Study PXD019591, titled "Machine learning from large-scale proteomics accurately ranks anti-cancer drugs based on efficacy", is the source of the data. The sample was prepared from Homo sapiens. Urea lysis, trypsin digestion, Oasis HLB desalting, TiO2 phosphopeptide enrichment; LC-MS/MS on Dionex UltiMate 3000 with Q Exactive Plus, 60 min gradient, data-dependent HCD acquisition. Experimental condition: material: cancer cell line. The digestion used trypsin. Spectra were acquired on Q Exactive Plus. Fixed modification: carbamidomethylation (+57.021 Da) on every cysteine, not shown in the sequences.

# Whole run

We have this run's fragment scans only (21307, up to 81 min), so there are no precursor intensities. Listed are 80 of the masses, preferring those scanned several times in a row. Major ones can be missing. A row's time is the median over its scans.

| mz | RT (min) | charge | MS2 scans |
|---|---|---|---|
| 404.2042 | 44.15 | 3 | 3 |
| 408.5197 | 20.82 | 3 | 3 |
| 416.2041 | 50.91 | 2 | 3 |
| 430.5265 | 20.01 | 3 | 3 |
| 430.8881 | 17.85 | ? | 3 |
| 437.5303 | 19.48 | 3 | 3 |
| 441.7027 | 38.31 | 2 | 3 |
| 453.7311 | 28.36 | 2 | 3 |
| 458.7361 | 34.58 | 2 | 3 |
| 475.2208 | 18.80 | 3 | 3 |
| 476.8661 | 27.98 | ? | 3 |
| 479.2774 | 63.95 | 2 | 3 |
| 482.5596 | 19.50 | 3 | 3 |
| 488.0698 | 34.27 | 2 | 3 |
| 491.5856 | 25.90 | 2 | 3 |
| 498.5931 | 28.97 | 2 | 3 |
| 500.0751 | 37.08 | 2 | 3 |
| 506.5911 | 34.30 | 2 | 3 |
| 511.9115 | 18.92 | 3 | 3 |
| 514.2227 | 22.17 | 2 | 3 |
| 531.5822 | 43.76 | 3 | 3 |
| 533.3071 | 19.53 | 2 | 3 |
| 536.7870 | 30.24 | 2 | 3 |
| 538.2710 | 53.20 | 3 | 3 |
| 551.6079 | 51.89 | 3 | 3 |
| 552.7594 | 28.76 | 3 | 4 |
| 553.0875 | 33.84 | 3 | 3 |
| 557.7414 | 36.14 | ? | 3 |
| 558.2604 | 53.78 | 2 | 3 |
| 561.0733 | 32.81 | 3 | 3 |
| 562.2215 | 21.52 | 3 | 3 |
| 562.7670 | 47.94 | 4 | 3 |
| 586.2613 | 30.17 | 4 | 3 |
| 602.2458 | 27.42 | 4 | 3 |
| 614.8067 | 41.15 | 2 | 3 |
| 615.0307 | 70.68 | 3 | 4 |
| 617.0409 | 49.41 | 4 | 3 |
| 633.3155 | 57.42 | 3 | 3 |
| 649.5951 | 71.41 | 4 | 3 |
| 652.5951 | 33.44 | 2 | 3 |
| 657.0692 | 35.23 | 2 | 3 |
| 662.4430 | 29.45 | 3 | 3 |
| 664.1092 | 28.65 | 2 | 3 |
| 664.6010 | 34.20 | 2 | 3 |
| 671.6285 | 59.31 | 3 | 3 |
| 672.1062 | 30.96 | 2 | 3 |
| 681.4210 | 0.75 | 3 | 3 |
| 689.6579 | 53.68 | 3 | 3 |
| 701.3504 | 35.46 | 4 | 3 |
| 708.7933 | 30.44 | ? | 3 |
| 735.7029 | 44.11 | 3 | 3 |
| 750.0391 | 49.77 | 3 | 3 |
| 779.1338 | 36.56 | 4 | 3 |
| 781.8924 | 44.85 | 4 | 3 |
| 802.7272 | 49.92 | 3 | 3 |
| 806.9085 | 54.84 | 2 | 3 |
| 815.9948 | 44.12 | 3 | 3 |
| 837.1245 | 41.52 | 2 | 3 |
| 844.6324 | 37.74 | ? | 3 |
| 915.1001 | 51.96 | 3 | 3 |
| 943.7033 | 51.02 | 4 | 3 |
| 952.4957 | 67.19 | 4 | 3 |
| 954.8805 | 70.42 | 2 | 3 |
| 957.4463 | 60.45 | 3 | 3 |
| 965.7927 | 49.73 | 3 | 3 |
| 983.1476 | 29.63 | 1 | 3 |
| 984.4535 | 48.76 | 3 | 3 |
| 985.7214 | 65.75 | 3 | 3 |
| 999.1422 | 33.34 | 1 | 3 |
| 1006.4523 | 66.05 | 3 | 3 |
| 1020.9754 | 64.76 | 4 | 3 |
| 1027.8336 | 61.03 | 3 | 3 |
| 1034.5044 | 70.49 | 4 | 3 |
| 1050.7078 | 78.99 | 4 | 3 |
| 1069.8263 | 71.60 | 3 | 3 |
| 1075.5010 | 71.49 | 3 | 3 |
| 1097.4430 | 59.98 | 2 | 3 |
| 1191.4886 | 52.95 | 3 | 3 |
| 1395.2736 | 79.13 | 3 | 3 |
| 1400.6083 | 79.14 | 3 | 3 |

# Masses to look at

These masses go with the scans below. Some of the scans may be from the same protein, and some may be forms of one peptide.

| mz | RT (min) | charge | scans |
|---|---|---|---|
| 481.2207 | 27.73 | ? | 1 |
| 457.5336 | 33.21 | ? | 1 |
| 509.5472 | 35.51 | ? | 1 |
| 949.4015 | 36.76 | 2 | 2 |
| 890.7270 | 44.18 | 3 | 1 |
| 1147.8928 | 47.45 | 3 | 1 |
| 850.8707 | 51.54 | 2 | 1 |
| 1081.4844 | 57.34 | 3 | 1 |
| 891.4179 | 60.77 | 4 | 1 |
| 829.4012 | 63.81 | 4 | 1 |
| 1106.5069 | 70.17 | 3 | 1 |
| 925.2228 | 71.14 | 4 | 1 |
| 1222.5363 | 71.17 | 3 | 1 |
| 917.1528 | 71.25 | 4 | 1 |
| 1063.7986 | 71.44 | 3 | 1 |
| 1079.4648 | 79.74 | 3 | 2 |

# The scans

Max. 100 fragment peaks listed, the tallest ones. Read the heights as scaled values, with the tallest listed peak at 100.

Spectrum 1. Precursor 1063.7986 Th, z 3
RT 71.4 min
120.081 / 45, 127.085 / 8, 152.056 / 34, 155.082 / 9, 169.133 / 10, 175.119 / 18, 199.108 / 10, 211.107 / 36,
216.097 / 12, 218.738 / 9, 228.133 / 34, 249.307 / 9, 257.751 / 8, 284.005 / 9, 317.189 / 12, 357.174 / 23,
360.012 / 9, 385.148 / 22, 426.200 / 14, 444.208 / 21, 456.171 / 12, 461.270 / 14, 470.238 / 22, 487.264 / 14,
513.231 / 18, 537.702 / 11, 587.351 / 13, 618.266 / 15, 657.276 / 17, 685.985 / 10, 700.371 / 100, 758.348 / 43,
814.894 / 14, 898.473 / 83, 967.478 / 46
Likeliest peptide: (+42.01)-SVQSSSGSLEGPPSWSQLS(+79.97)TS(+79.97)PTPGSAAAAR
Confidence: doubtful
Competing matches: (+42.01)-SVQSSSGS(+79.97)LEGPPSWSQLSTS(+79.97)PTPGSAAAAR, doubtful; (+42.01)-SVQSSSGSLEGPPSWS(+79.97)QLSTS(+79.97)PTPGSAAAAR, doubtful; (+42.01)-SVQSSSGSLEGPPS(+79.97)WSQLSTS(+79.97)PTPGSAAAAR, doubtful
From: Serine/threonine-protein kinase tousled-like 1 (TLK1, Q9UKI8), if the peptide is right
Labelled peaks (best match): 175.119 = y1 | 317.189 = y3 | 700.371 = y8 | 898.473 = y10 | 357.174 = b3 | 444.208 = b4 | 618.266 = b6 | 967.478 = y11-H3PO4 | 211.107 = b2-H2O | 426.200 = b4-H2O | 513.231 = b5-H2O | 657.276 = b7-H2O | 127.085 = int. GP-CO | 155.082 = int. GP | 199.108 = int. PT | 216.097 = int. QS | 228.133 = int. VQ

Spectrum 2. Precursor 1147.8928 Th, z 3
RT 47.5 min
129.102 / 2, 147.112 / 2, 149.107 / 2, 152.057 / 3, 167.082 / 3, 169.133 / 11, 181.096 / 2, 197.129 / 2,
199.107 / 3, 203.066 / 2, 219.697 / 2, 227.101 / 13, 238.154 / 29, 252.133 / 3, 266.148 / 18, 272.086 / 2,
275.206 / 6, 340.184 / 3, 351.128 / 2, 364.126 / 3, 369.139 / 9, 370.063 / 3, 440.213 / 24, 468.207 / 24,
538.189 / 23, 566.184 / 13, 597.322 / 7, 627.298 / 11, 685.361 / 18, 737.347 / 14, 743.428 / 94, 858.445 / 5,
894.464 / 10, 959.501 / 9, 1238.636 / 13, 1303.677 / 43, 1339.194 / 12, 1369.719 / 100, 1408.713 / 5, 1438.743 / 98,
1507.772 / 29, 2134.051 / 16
Likeliest peptide: SDS(+79.97)PVPTAPTSGGPKPSTASAVPELATDPELEKK
Confidence: fairly confident
From: N(6)-adenosine-methyltransferase catalytic subunit METTL3 (METTL3, Q86U44)
Labelled peaks: 147.112 = y1 | 275.206 = y2 | 743.428 = y6 | 858.445 = y7 | 959.501 = y8 | 1369.719 = y12 | 685.361 = y12++ | 1438.743 = y29++ | 203.066 = b2 | 370.063 = b3 | 566.184 = b5 | 129.102 = y1-H2O | 272.086 = b3-H3PO4 | 369.139 = b4-H3PO4 | 468.207 = b5-H3PO4 | 737.347 = b8-H3PO4 | 538.189 = a5 | 169.133 = int. PV-CO | 181.096 = int. PT-H2O | 197.129 = int. PV | 199.107 = int. PT | 227.101 = int. PE | 340.184 = int. PEL | 364.126 = int. S(+79.97)PV | 597.322 = int. PELEK | 627.298 = int. PELATD

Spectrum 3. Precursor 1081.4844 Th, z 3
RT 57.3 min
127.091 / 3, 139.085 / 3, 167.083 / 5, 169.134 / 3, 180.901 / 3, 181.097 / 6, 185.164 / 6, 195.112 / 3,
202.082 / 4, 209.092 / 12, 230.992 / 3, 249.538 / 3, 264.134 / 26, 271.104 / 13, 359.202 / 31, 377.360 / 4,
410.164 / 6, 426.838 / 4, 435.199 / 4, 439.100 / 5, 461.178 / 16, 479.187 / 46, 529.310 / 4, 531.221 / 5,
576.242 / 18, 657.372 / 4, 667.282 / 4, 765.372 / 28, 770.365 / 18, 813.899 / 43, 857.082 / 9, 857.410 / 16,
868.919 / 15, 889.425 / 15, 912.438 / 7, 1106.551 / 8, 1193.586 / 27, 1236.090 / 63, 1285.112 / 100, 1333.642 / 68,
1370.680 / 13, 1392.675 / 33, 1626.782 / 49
Likeliest peptide: (-17.03)-QPSNS(+79.97)PPPMSSAMIQPHGAASSSQFQGLPSR
Confidence: fairly confident
From: Serine/threonine-protein kinase SIK3 (SIK3, Q9Y2K2)
Labelled peaks: 359.202 = y3 | 529.310 = y5 | 657.372 = y6 | 1106.551 = y10 | 1193.586 = y11 | 1392.675 = y14 | 765.372 = y15++ | 1626.782 = y16 | 813.899 = y16++ | 1285.112 = y25++ | 1333.642 = y26++ | 209.092 = b2 | 410.164 = b4 | 868.919 = y17-H2O++ | 479.187 = b5-H3PO4 | 576.242 = b6-H3PO4 | 181.097 = a2 | 195.112 = int. PP | 202.082 = int. SN

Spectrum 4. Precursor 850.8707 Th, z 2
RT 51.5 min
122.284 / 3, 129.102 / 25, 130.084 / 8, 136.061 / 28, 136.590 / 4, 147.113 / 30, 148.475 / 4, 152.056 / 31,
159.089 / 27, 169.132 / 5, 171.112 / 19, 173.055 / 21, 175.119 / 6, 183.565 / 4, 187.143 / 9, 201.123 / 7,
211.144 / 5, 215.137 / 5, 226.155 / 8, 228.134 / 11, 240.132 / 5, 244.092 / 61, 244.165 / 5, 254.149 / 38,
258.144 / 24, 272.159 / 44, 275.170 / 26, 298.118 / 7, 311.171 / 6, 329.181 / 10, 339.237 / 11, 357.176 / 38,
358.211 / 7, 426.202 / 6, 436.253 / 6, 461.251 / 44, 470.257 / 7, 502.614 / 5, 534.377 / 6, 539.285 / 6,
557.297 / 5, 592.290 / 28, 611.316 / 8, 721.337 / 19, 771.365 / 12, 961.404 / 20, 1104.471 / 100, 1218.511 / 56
Likeliest peptide: LGTLNGS(+79.97)QEEMWQK
Confidence: confident
From: Ninein (NIN, Q8N4C6)
Labelled peaks: 147.113 = y1 | 275.170 = y2 | 461.251 = y3 | 592.290 = y4 | 721.337 = y5 | 171.112 = b2 | 272.159 = b3 | 129.102 = y1-H2O | 130.084 = y1-NH3 | 258.144 = y2-NH3 | 961.404 = y7-NH3 | 1104.471 = y9-H3PO4 | 1218.511 = y10-H3PO4 | 254.149 = b3-H2O | 539.285 = b6-NH3 | 244.165 = a3 | 187.143 = int. TL-CO | 215.137 = int. TL | 228.134 = int. LN | 311.171 = int. TLN-H2O | 329.181 = int. TLN

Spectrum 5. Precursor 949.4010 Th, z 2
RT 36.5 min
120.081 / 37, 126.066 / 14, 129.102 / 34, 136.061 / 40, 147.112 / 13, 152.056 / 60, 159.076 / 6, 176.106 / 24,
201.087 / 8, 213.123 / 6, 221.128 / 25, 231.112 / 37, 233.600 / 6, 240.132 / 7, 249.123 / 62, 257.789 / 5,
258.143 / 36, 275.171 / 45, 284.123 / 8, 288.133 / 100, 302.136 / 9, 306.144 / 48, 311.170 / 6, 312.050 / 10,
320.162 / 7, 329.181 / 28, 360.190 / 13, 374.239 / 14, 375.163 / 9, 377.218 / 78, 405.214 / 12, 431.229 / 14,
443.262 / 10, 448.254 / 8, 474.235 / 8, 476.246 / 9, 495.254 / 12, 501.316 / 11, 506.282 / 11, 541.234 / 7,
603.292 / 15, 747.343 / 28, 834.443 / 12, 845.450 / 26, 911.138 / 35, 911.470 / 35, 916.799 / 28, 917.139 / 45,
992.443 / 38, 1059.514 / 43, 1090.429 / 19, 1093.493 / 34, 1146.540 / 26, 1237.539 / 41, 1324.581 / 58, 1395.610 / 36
Likeliest peptide: FTGVASGSTGSTGSCS(+79.97)VGAK
Confidence: leaning
Competing matches: FTGVASGSTGSTGS(+79.97)CSVGAK, doubtful
From: Serine/threonine-protein kinase tousled-like 1 (TLK1, Q9UKI8)
Labelled peaks (best match): 147.112 = y1 | 275.171 = y3 | 374.239 = y4 | 541.234 = y5 | 1090.429 = y11 | 249.123 = b2 | 306.144 = b3 | 405.214 = b4 | 476.246 = b5 | 129.102 = y1-H2O | 258.143 = y3-NH3 | 443.262 = y5-H3PO4 | 603.292 = y6-H3PO4 | 747.343 = y8-H3PO4 | 992.443 = y11-H3PO4 | 1093.493 = y12-H3PO4 | 1237.539 = y14-H3PO4 | 1324.581 = y15-H3PO4 | 1395.610 = y16-H3PO4 | 231.112 = b2-H2O | 288.133 = b3-H2O | 221.128 = a2 | 377.218 = a4 | 448.254 = a5 | 159.076 = int. TG | 329.181 = int. TGVA | 120.081 = F immonium

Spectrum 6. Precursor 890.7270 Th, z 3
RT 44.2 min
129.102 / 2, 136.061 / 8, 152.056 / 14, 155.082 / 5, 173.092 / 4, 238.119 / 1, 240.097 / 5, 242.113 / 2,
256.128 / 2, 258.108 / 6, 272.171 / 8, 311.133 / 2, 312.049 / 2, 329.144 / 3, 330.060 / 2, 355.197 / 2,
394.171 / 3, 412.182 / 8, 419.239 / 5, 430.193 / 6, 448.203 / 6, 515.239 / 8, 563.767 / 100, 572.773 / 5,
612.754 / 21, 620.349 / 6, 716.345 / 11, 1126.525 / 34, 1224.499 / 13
Likeliest peptide: SSTATPGVTSGPSASGTPPSEGGGGS(+79.97)FPR
Confidence: tentative
From: Ral guanine nucleotide dissociation stimulator-like 2 (RGL2, O15211), if the peptide is right
Labelled peaks: 272.171 = y2 | 419.239 = y3 | 1224.499 = y12 | 612.754 = y12++ | 448.203 = b5 | 716.345 = y8-H3PO4 | 515.239 = y11-H3PO4++ | 1126.525 = y12-H3PO4 | 563.767 = y12-H3PO4++ | 258.108 = b3-H2O | 329.144 = b4-H2O | 430.193 = b5-H2O | 155.082 = int. PG | 173.092 = int. TA | 238.119 = int. TPG-H2O | 242.113 = int. SGP | 256.128 = int. TPG | 355.197 = int. TPGV

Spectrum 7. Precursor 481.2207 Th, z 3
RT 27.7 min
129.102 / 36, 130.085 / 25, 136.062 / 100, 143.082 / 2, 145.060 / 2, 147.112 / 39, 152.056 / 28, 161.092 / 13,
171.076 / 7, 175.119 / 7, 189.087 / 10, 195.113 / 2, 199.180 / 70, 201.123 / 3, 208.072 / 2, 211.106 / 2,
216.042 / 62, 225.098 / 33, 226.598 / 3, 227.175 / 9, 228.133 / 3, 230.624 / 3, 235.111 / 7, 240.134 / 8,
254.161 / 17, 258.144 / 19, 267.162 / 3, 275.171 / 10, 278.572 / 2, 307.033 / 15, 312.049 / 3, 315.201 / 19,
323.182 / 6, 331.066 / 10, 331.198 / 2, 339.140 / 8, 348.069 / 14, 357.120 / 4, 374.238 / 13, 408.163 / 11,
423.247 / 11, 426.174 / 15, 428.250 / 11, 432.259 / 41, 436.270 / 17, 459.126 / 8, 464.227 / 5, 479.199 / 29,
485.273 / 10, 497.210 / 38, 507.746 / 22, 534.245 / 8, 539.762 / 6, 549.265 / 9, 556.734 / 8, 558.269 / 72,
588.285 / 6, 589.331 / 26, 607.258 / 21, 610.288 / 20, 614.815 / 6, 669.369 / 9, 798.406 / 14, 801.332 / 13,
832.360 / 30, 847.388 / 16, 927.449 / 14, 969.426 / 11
Likeliest peptide: SHNSALY(+79.97)SQVQK
Confidence: confident
From: Docking protein 1 (DOK1, Q99704)
Labelled peaks: 147.112 = y1 | 275.171 = y2 | 374.238 = y3 | 589.331 = y5 | 832.360 = y6 | 225.098 = b2 | 339.140 = b3 | 426.174 = b4 | 497.210 = b5 | 610.288 = b6 | 129.102 = y1-H2O | 130.085 = y1-NH3 | 258.144 = y2-NH3 | 485.273 = y4-NH3 | 464.227 = y7-H2O++ | 408.163 = b4-H2O | 479.199 = b5-H2O | 459.126 = int. Y(+79.97)SQ | 216.042 = Y(ph) immonium

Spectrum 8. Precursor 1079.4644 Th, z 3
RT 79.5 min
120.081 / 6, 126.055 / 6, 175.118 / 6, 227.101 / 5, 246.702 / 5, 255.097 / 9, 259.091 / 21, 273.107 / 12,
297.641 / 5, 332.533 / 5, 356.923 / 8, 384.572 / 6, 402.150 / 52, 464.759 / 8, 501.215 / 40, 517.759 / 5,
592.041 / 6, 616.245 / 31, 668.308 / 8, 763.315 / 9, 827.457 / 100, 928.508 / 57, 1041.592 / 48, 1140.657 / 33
Likeliest peptide: (+42.01)-TEEVDFLGQDS(+79.97)DGGS(+79.97)EEVVLTPAELIER
Confidence: fairly confident
From: DNA replication complex GINS protein SLD5 (GINS4, Q9BRT9)
Labelled peaks: 175.118 = y1 | 827.457 = y7 | 928.508 = y8 | 464.759 = y8++ | 1041.592 = y9 | 1140.657 = y10 | 273.107 = b2 | 402.150 = b3 | 501.215 = b4 | 616.245 = b5 | 763.315 = b6 | 255.097 = b2-H2O | 259.091 = int. EE | 120.081 = F immonium

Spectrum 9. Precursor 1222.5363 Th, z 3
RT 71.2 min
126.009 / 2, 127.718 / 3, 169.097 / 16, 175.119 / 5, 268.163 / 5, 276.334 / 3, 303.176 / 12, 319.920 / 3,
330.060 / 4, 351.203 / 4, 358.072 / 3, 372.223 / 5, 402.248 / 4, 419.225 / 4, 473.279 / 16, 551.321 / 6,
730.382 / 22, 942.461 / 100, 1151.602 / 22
Likeliest peptide: GPSPLVTMTPAVPAVT(+79.97)PVDEESS(+79.97)DGEPDQEAVQR
Confidence: doubtful
Competing matches: GPSPLVTMTPAVPAVT(+79.97)PVDEES(+79.97)SDGEPDQEAVQR, doubtful; GPSPLVTMTPAVPAVTPVDEES(+79.97)S(+79.97)DGEPDQEAVQR, doubtful
From: a variant or close relative of Serine/threonine-protein kinase SIK3 (SIK3, Q9Y2K2), if the peptide is right
Labelled peaks (best match): 175.119 = y1 | 303.176 = y2 | 402.248 = y3 | 473.279 = y4 | 730.382 = y6 | 942.461 = y8 | 551.321 = b6 | 1151.602 = b12 | 169.097 = int. PA | 268.163 = int. PAV

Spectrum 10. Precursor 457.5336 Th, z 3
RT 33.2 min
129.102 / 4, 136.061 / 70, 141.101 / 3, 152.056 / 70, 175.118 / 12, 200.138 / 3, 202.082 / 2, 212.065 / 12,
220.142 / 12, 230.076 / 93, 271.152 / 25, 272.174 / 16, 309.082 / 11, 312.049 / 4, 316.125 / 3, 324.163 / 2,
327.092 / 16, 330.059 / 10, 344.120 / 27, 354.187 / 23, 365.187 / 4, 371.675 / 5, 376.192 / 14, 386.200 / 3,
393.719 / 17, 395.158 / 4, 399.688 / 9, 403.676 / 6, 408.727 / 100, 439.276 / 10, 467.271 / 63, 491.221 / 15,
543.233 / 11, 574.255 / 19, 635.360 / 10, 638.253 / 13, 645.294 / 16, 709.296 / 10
Likeliest peptide: RNT(+79.97)LPAM(+15.99)DNSR
Confidence: confident
From: GRB2-associated-binding protein 2 (GAB2, Q9UQC2)
Labelled peaks: 175.118 = y1 | 376.192 = y3 | 491.221 = y4 | 638.253 = y5 | 709.296 = y6 | 403.676 = y7++ | 271.152 = b2 | 574.255 = y5-CH4SO | 645.294 = y6-CH4SO | 371.675 = y7-CH4SO++ | 395.158 = y7-NH3++ | 354.187 = b3-H3PO4 | 467.271 = b4-H3PO4 | 635.360 = b6-H3PO4

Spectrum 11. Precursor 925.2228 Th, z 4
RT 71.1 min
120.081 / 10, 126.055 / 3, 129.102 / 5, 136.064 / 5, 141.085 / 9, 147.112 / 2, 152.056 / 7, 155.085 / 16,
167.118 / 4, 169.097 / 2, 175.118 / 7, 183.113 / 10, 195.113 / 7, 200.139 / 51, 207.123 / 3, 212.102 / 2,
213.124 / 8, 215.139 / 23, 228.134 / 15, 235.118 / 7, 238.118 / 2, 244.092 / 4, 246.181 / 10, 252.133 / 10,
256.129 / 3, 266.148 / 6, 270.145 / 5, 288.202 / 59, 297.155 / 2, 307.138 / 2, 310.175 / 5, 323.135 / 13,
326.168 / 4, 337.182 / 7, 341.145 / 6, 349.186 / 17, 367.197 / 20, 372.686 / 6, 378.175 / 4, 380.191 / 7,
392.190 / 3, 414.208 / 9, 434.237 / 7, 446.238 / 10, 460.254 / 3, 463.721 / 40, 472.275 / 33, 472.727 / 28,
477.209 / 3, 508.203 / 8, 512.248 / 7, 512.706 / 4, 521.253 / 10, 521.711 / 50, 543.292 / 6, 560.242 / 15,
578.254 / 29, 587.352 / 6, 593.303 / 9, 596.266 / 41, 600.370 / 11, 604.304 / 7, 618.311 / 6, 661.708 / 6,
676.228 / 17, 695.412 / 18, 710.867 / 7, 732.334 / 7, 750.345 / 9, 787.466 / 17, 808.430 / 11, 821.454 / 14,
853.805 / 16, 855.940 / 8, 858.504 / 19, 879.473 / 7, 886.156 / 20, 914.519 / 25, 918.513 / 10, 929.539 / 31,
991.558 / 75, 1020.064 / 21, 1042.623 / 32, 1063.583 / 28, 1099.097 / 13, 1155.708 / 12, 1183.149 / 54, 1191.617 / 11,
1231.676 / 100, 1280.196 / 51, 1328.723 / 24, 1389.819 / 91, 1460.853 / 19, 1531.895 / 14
Likeliest peptide: EAAS(+79.97)PGTPGPPPPPPAASGPGPGAAAAPHLLAASILADLR
Confidence: fairly confident
Competing matches: EAASPGT(+79.97)PGPPPPPPAASGPGPGAAAAPHLLAASILADLR, doubtful
From: Krueppel-like factor 16 (KLF16, Q9BXK1)
Labelled peaks (best match): 175.118 = y1 | 288.202 = y2 | 587.352 = y5 | 787.466 = y7 | 858.504 = y8 | 929.539 = y9 | 1042.623 = y10 | 1155.708 = y11 | 1389.819 = y13 | 695.412 = y13++ | 1460.853 = y14 | 1531.895 = y15 | 914.519 = y19++ | 991.558 = y21++ | 1020.064 = y22++ | 1063.583 = y23++ | 1099.097 = y24++ | 1183.149 = y26++ | 1231.676 = y27++ | 821.454 = y27+++ | 1280.196 = y28++ | 853.805 = y28+++ | 1328.723 = y29++ | 886.156 = y29+++ | 918.513 = y30+++ | 341.145 = b4-H3PO4 | 596.266 = b7-H3PO4 | 676.228 = b7-H2O | 750.345 = b9-H3PO4 | 167.118 = int. PP-CO | 169.097 = int. PA | 195.113 = int. PP | 207.123 = int. PH-CO | 212.102 = int. GPG | 235.118 = int. PH | 238.118 = int. PGT-H2O | 252.133 = int. PGP | 256.129 = int. PGT | 266.148 = int. PPA | 297.155 = int. PGAA | 349.186 = int. PGPP | 380.191 = int. PGPGA | 434.237 = int. PPPAA | 446.238 = int. PGPPP | 460.254 = int. PPPPA | 543.292 = int. PGPPPP

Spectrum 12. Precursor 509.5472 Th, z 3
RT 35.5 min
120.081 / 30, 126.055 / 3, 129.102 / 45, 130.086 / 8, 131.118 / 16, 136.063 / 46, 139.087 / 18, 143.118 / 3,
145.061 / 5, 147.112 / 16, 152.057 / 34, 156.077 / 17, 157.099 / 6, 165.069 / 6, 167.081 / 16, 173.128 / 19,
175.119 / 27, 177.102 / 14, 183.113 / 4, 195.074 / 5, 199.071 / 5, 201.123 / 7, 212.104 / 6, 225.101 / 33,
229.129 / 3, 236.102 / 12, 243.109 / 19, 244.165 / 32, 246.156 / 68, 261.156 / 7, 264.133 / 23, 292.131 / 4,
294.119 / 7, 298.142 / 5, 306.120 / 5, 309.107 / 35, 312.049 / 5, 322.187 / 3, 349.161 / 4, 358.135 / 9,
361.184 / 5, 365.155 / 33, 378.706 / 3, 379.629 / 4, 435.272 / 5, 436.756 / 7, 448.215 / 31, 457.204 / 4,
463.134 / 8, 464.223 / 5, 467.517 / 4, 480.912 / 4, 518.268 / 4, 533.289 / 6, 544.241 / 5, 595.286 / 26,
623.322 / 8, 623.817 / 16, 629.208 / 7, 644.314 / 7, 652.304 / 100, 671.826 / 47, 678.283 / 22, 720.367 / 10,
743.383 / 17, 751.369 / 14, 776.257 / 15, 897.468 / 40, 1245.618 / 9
Likeliest peptide: SHS(+79.97)APSEVGFSDAR
Confidence: fairly confident
Competing matches: S(+79.97)HSAPSEVGFSDAR, doubtful
From: Leucine zipper protein 1 (LUZP1, Q86V48)
Labelled peaks (best match): 175.119 = y1 | 246.156 = y2 | 361.184 = y3 | 448.215 = y4 | 595.286 = y5 | 298.142 = y5++ | 652.304 = y6 | 751.369 = y7 | 225.101 = b2 | 463.134 = b4 | 776.257 = b7 | 229.129 = y2-NH3 | 294.119 = b3-H3PO4 | 365.155 = b4-H3PO4 | 629.208 = b6-H2O | 678.283 = b7-H3PO4 | 379.629 = b7-H2O++ | 292.131 = int. GFS | 120.081 = F immonium

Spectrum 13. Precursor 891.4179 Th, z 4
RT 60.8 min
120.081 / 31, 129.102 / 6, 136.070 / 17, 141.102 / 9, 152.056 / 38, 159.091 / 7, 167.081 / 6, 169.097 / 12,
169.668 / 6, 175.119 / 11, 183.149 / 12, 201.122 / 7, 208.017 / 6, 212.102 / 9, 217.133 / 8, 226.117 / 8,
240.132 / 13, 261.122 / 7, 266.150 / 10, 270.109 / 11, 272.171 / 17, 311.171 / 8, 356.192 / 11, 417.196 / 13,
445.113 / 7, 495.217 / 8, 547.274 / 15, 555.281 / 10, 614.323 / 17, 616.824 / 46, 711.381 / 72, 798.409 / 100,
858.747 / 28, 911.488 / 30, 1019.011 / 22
Likeliest peptide: WPSVSSLDSALESS(+79.97)PSLHSPADPSHLSPPASSPR
Confidence: doubtful
Competing matches: WPS(+79.97)VSSLDSALESSPSLHSPADPSHLSPPASSPR, doubtful; WPSVS(+79.97)SLDSALESSPSLHSPADPSHLSPPASSPR, doubtful; WPSVSS(+79.97)LDSALESSPSLHSPADPSHLSPPASSPR, doubtful
From: Ral guanine nucleotide dissociation stimulator-like 2 (RGL2, O15211), if the peptide is right
Labelled peaks (best match): 175.119 = y1 | 272.171 = y2 | 614.323 = y6 | 711.381 = y7 | 356.192 = y7++ | 798.409 = y8 | 911.488 = y9 | 616.824 = y12++ | 1019.011 = y20++ | 141.102 = int. PA-CO | 169.097 = int. PA | 201.122 = int. SL | 266.150 = int. PPA | 159.091 = W immonium

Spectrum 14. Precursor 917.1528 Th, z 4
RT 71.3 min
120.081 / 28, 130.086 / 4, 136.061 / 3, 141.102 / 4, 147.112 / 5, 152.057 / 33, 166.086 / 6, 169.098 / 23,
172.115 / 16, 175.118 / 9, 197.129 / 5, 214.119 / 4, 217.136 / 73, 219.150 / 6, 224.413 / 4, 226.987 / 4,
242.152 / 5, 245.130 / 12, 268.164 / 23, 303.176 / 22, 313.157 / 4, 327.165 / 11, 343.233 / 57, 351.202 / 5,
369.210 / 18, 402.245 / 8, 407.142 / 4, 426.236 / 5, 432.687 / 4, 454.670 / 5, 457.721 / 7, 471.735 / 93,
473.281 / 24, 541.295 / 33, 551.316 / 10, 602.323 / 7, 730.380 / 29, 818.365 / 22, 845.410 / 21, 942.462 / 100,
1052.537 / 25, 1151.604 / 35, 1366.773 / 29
Likeliest peptide: GPSPLVTMTPAVPAVT(+79.97)PVDEESS(+79.97)DGEPDQEAVQR
Confidence: tentative
Competing matches: GPSPLVTMTPAVPAVT(+79.97)PVDEES(+79.97)SDGEPDQEAVQR, doubtful; GPSPLVTMTPAVPAVTPVDEES(+79.97)S(+79.97)DGEPDQEAVQR, doubtful
From: a variant or close relative of Serine/threonine-protein kinase SIK3 (SIK3, Q9Y2K2)
Labelled peaks (best match): 175.118 = y1 | 303.176 = y2 | 402.245 = y3 | 473.281 = y4 | 602.323 = y5 | 730.380 = y6 | 845.410 = y7 | 942.462 = y8 | 471.735 = y8++ | 551.316 = b6 | 1052.537 = b11 | 1151.604 = b12 | 214.119 = a3 | 141.102 = int. PA-CO | 169.098 = int. PA | 197.129 = int. VP | 268.164 = int. PAV | 369.210 = int. TPAV

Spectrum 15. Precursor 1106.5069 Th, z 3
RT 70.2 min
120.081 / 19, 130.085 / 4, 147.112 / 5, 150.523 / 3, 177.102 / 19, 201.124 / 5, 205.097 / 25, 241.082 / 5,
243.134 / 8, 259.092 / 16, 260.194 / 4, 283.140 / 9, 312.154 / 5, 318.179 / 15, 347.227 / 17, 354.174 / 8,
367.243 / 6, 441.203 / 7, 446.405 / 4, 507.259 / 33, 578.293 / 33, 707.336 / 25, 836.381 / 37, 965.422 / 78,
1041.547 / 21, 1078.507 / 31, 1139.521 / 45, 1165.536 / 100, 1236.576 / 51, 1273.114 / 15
Likeliest peptide: GFLSSGGS(+79.97)PLRPANASLEEMASLEEEACSLK
Confidence: leaning
Competing matches: GFLSS(+79.97)GGSPLRPANASLEEMASLEEEACSLK, doubtful; GFLS(+79.97)SGGSPLRPANASLEEMASLEEEACSLK, doubtful
From: 3'-5' RNA nuclease TATDN2 (TATDN2, Q93075)
Labelled peaks (best match): 147.112 = y1 | 260.194 = y2 | 347.227 = y3 | 507.259 = y4 | 578.293 = y5 | 707.336 = y6 | 354.174 = y6++ | 836.381 = y7 | 965.422 = y8 | 1078.507 = y9 | 1165.536 = y10 | 1273.114 = y23++ | 205.097 = b2 | 318.179 = b3 | 1139.521 = b11 | 1236.576 = b12 | 130.085 = y1-NH3 | 1041.547 = b11-H3PO4 | 177.102 = a2 | 201.124 = int. LS | 241.082 = int. EE-H2O | 243.134 = int. LE | 259.092 = int. EE | 283.140 = int. PAN | 367.243 = int. PLR | 120.081 = F immonium

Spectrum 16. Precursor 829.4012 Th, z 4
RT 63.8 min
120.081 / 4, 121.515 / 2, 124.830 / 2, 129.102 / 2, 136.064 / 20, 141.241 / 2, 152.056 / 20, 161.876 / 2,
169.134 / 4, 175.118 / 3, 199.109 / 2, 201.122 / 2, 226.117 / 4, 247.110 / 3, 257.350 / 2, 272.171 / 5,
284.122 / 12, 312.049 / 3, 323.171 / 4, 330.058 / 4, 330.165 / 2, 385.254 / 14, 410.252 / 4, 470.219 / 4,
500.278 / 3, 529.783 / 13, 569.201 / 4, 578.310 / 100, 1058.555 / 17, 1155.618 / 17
Likeliest peptide: LTDPKEDPIY(+79.97)DEPEGLAPVPPQGLYDLPR
Confidence: fairly confident
Competing matches: LT(+79.97)DPKEDPIYDEPEGLAPVPPQGLYDLPR, doubtful
From: Docking protein 1 (DOK1, Q99704)
Labelled peaks (best match): 175.118 = y1 | 272.171 = y2 | 385.254 = y3 | 500.278 = y4 | 1058.555 = y9 | 529.783 = y9++ | 1155.618 = y10 | 578.310 = y10++ | 330.165 = b3 | 323.171 = y5-H2O++ | 226.117 = int. PQ | 284.122 = int. PEG | 569.201 = int. DPIY(+79.97)

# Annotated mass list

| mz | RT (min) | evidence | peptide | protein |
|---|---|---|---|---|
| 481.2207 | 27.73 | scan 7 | SHNSALY(+79.97)SQVQK | DOK1 |
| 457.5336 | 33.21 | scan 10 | RNT(+79.97)LPAM(+15.99)DNSR | GAB2 |
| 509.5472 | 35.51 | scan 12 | SHS(+79.97)APSEVGFSDAR (site uncertain) | LUZP1 |
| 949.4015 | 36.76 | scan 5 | FTGVASGSTGSTGSCS(+79.97)VGAK (site uncertain) | TLK1 |
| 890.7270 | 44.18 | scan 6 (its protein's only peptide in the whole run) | SSTATPGVTSGPSASGTPPSEGGGGS(+79.97)FPR (uncertain) | RGL2, if the peptide is right (rests on one peptide) |
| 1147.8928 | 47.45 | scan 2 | SDS(+79.97)PVPTAPTSGGPKPSTASAVPELATDPELEKK | METTL3 |
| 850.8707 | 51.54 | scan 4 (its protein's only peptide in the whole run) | LGTLNGS(+79.97)QEEMWQK | NIN (rests on one peptide) |
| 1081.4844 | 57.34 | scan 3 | (-17.03)-QPSNS(+79.97)PPPMSSAMIQPHGAASSSQFQGLPSR | SIK3 |
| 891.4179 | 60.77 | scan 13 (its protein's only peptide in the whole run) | WPSVSSLDSALESS(+79.97)PSLHSPADPSHLSPPASSPR (only a guess) | RGL2, if the peptide is right (rests on one peptide) |
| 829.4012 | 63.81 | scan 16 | LTDPKEDPIY(+79.97)DEPEGLAPVPPQGLYDLPR (site uncertain) | DOK1 |
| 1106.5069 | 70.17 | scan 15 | GFLSSGGS(+79.97)PLRPANASLEEMASLEEEACSLK (site uncertain) | TATDN2 |
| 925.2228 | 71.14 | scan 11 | EAAS(+79.97)PGTPGPPPPPPAASGPGPGAAAAPHLLAASILADLR (site uncertain) | KLF16 |
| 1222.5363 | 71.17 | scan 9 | GPSPLVTMTPAVPAVT(+79.97)PVDEESS(+79.97)DGEPDQEAVQR (only a guess) | a variant or close relative of SIK3, if the peptide is right |
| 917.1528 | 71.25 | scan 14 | GPSPLVTMTPAVPAVT(+79.97)PVDEESS(+79.97)DGEPDQEAVQR (site uncertain) | a variant or close relative of SIK3 |
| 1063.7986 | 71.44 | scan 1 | (+42.01)-SVQSSSGSLEGPPSWSQLS(+79.97)TS(+79.97)PTPGSAAAAR (only a guess) | TLK1, if the peptide is right |
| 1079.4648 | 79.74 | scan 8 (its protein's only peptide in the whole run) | (+42.01)-TEEVDFLGQDS(+79.97)DGGS(+79.97)EEVVLTPAELIER | GINS4 (rests on one peptide) |

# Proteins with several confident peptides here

- Scans 3 and 14: 2 peptides of Serine/threonine-protein kinase SIK3 (SIK3, Q9Y2K2) or of its close relatives. Scan 9 may belong here too.
- Scans 7 and 16: 2 peptides of Docking protein 1 (DOK1, Q99704). These scans cover residues 353-381 and 443-454 of its 481 residues.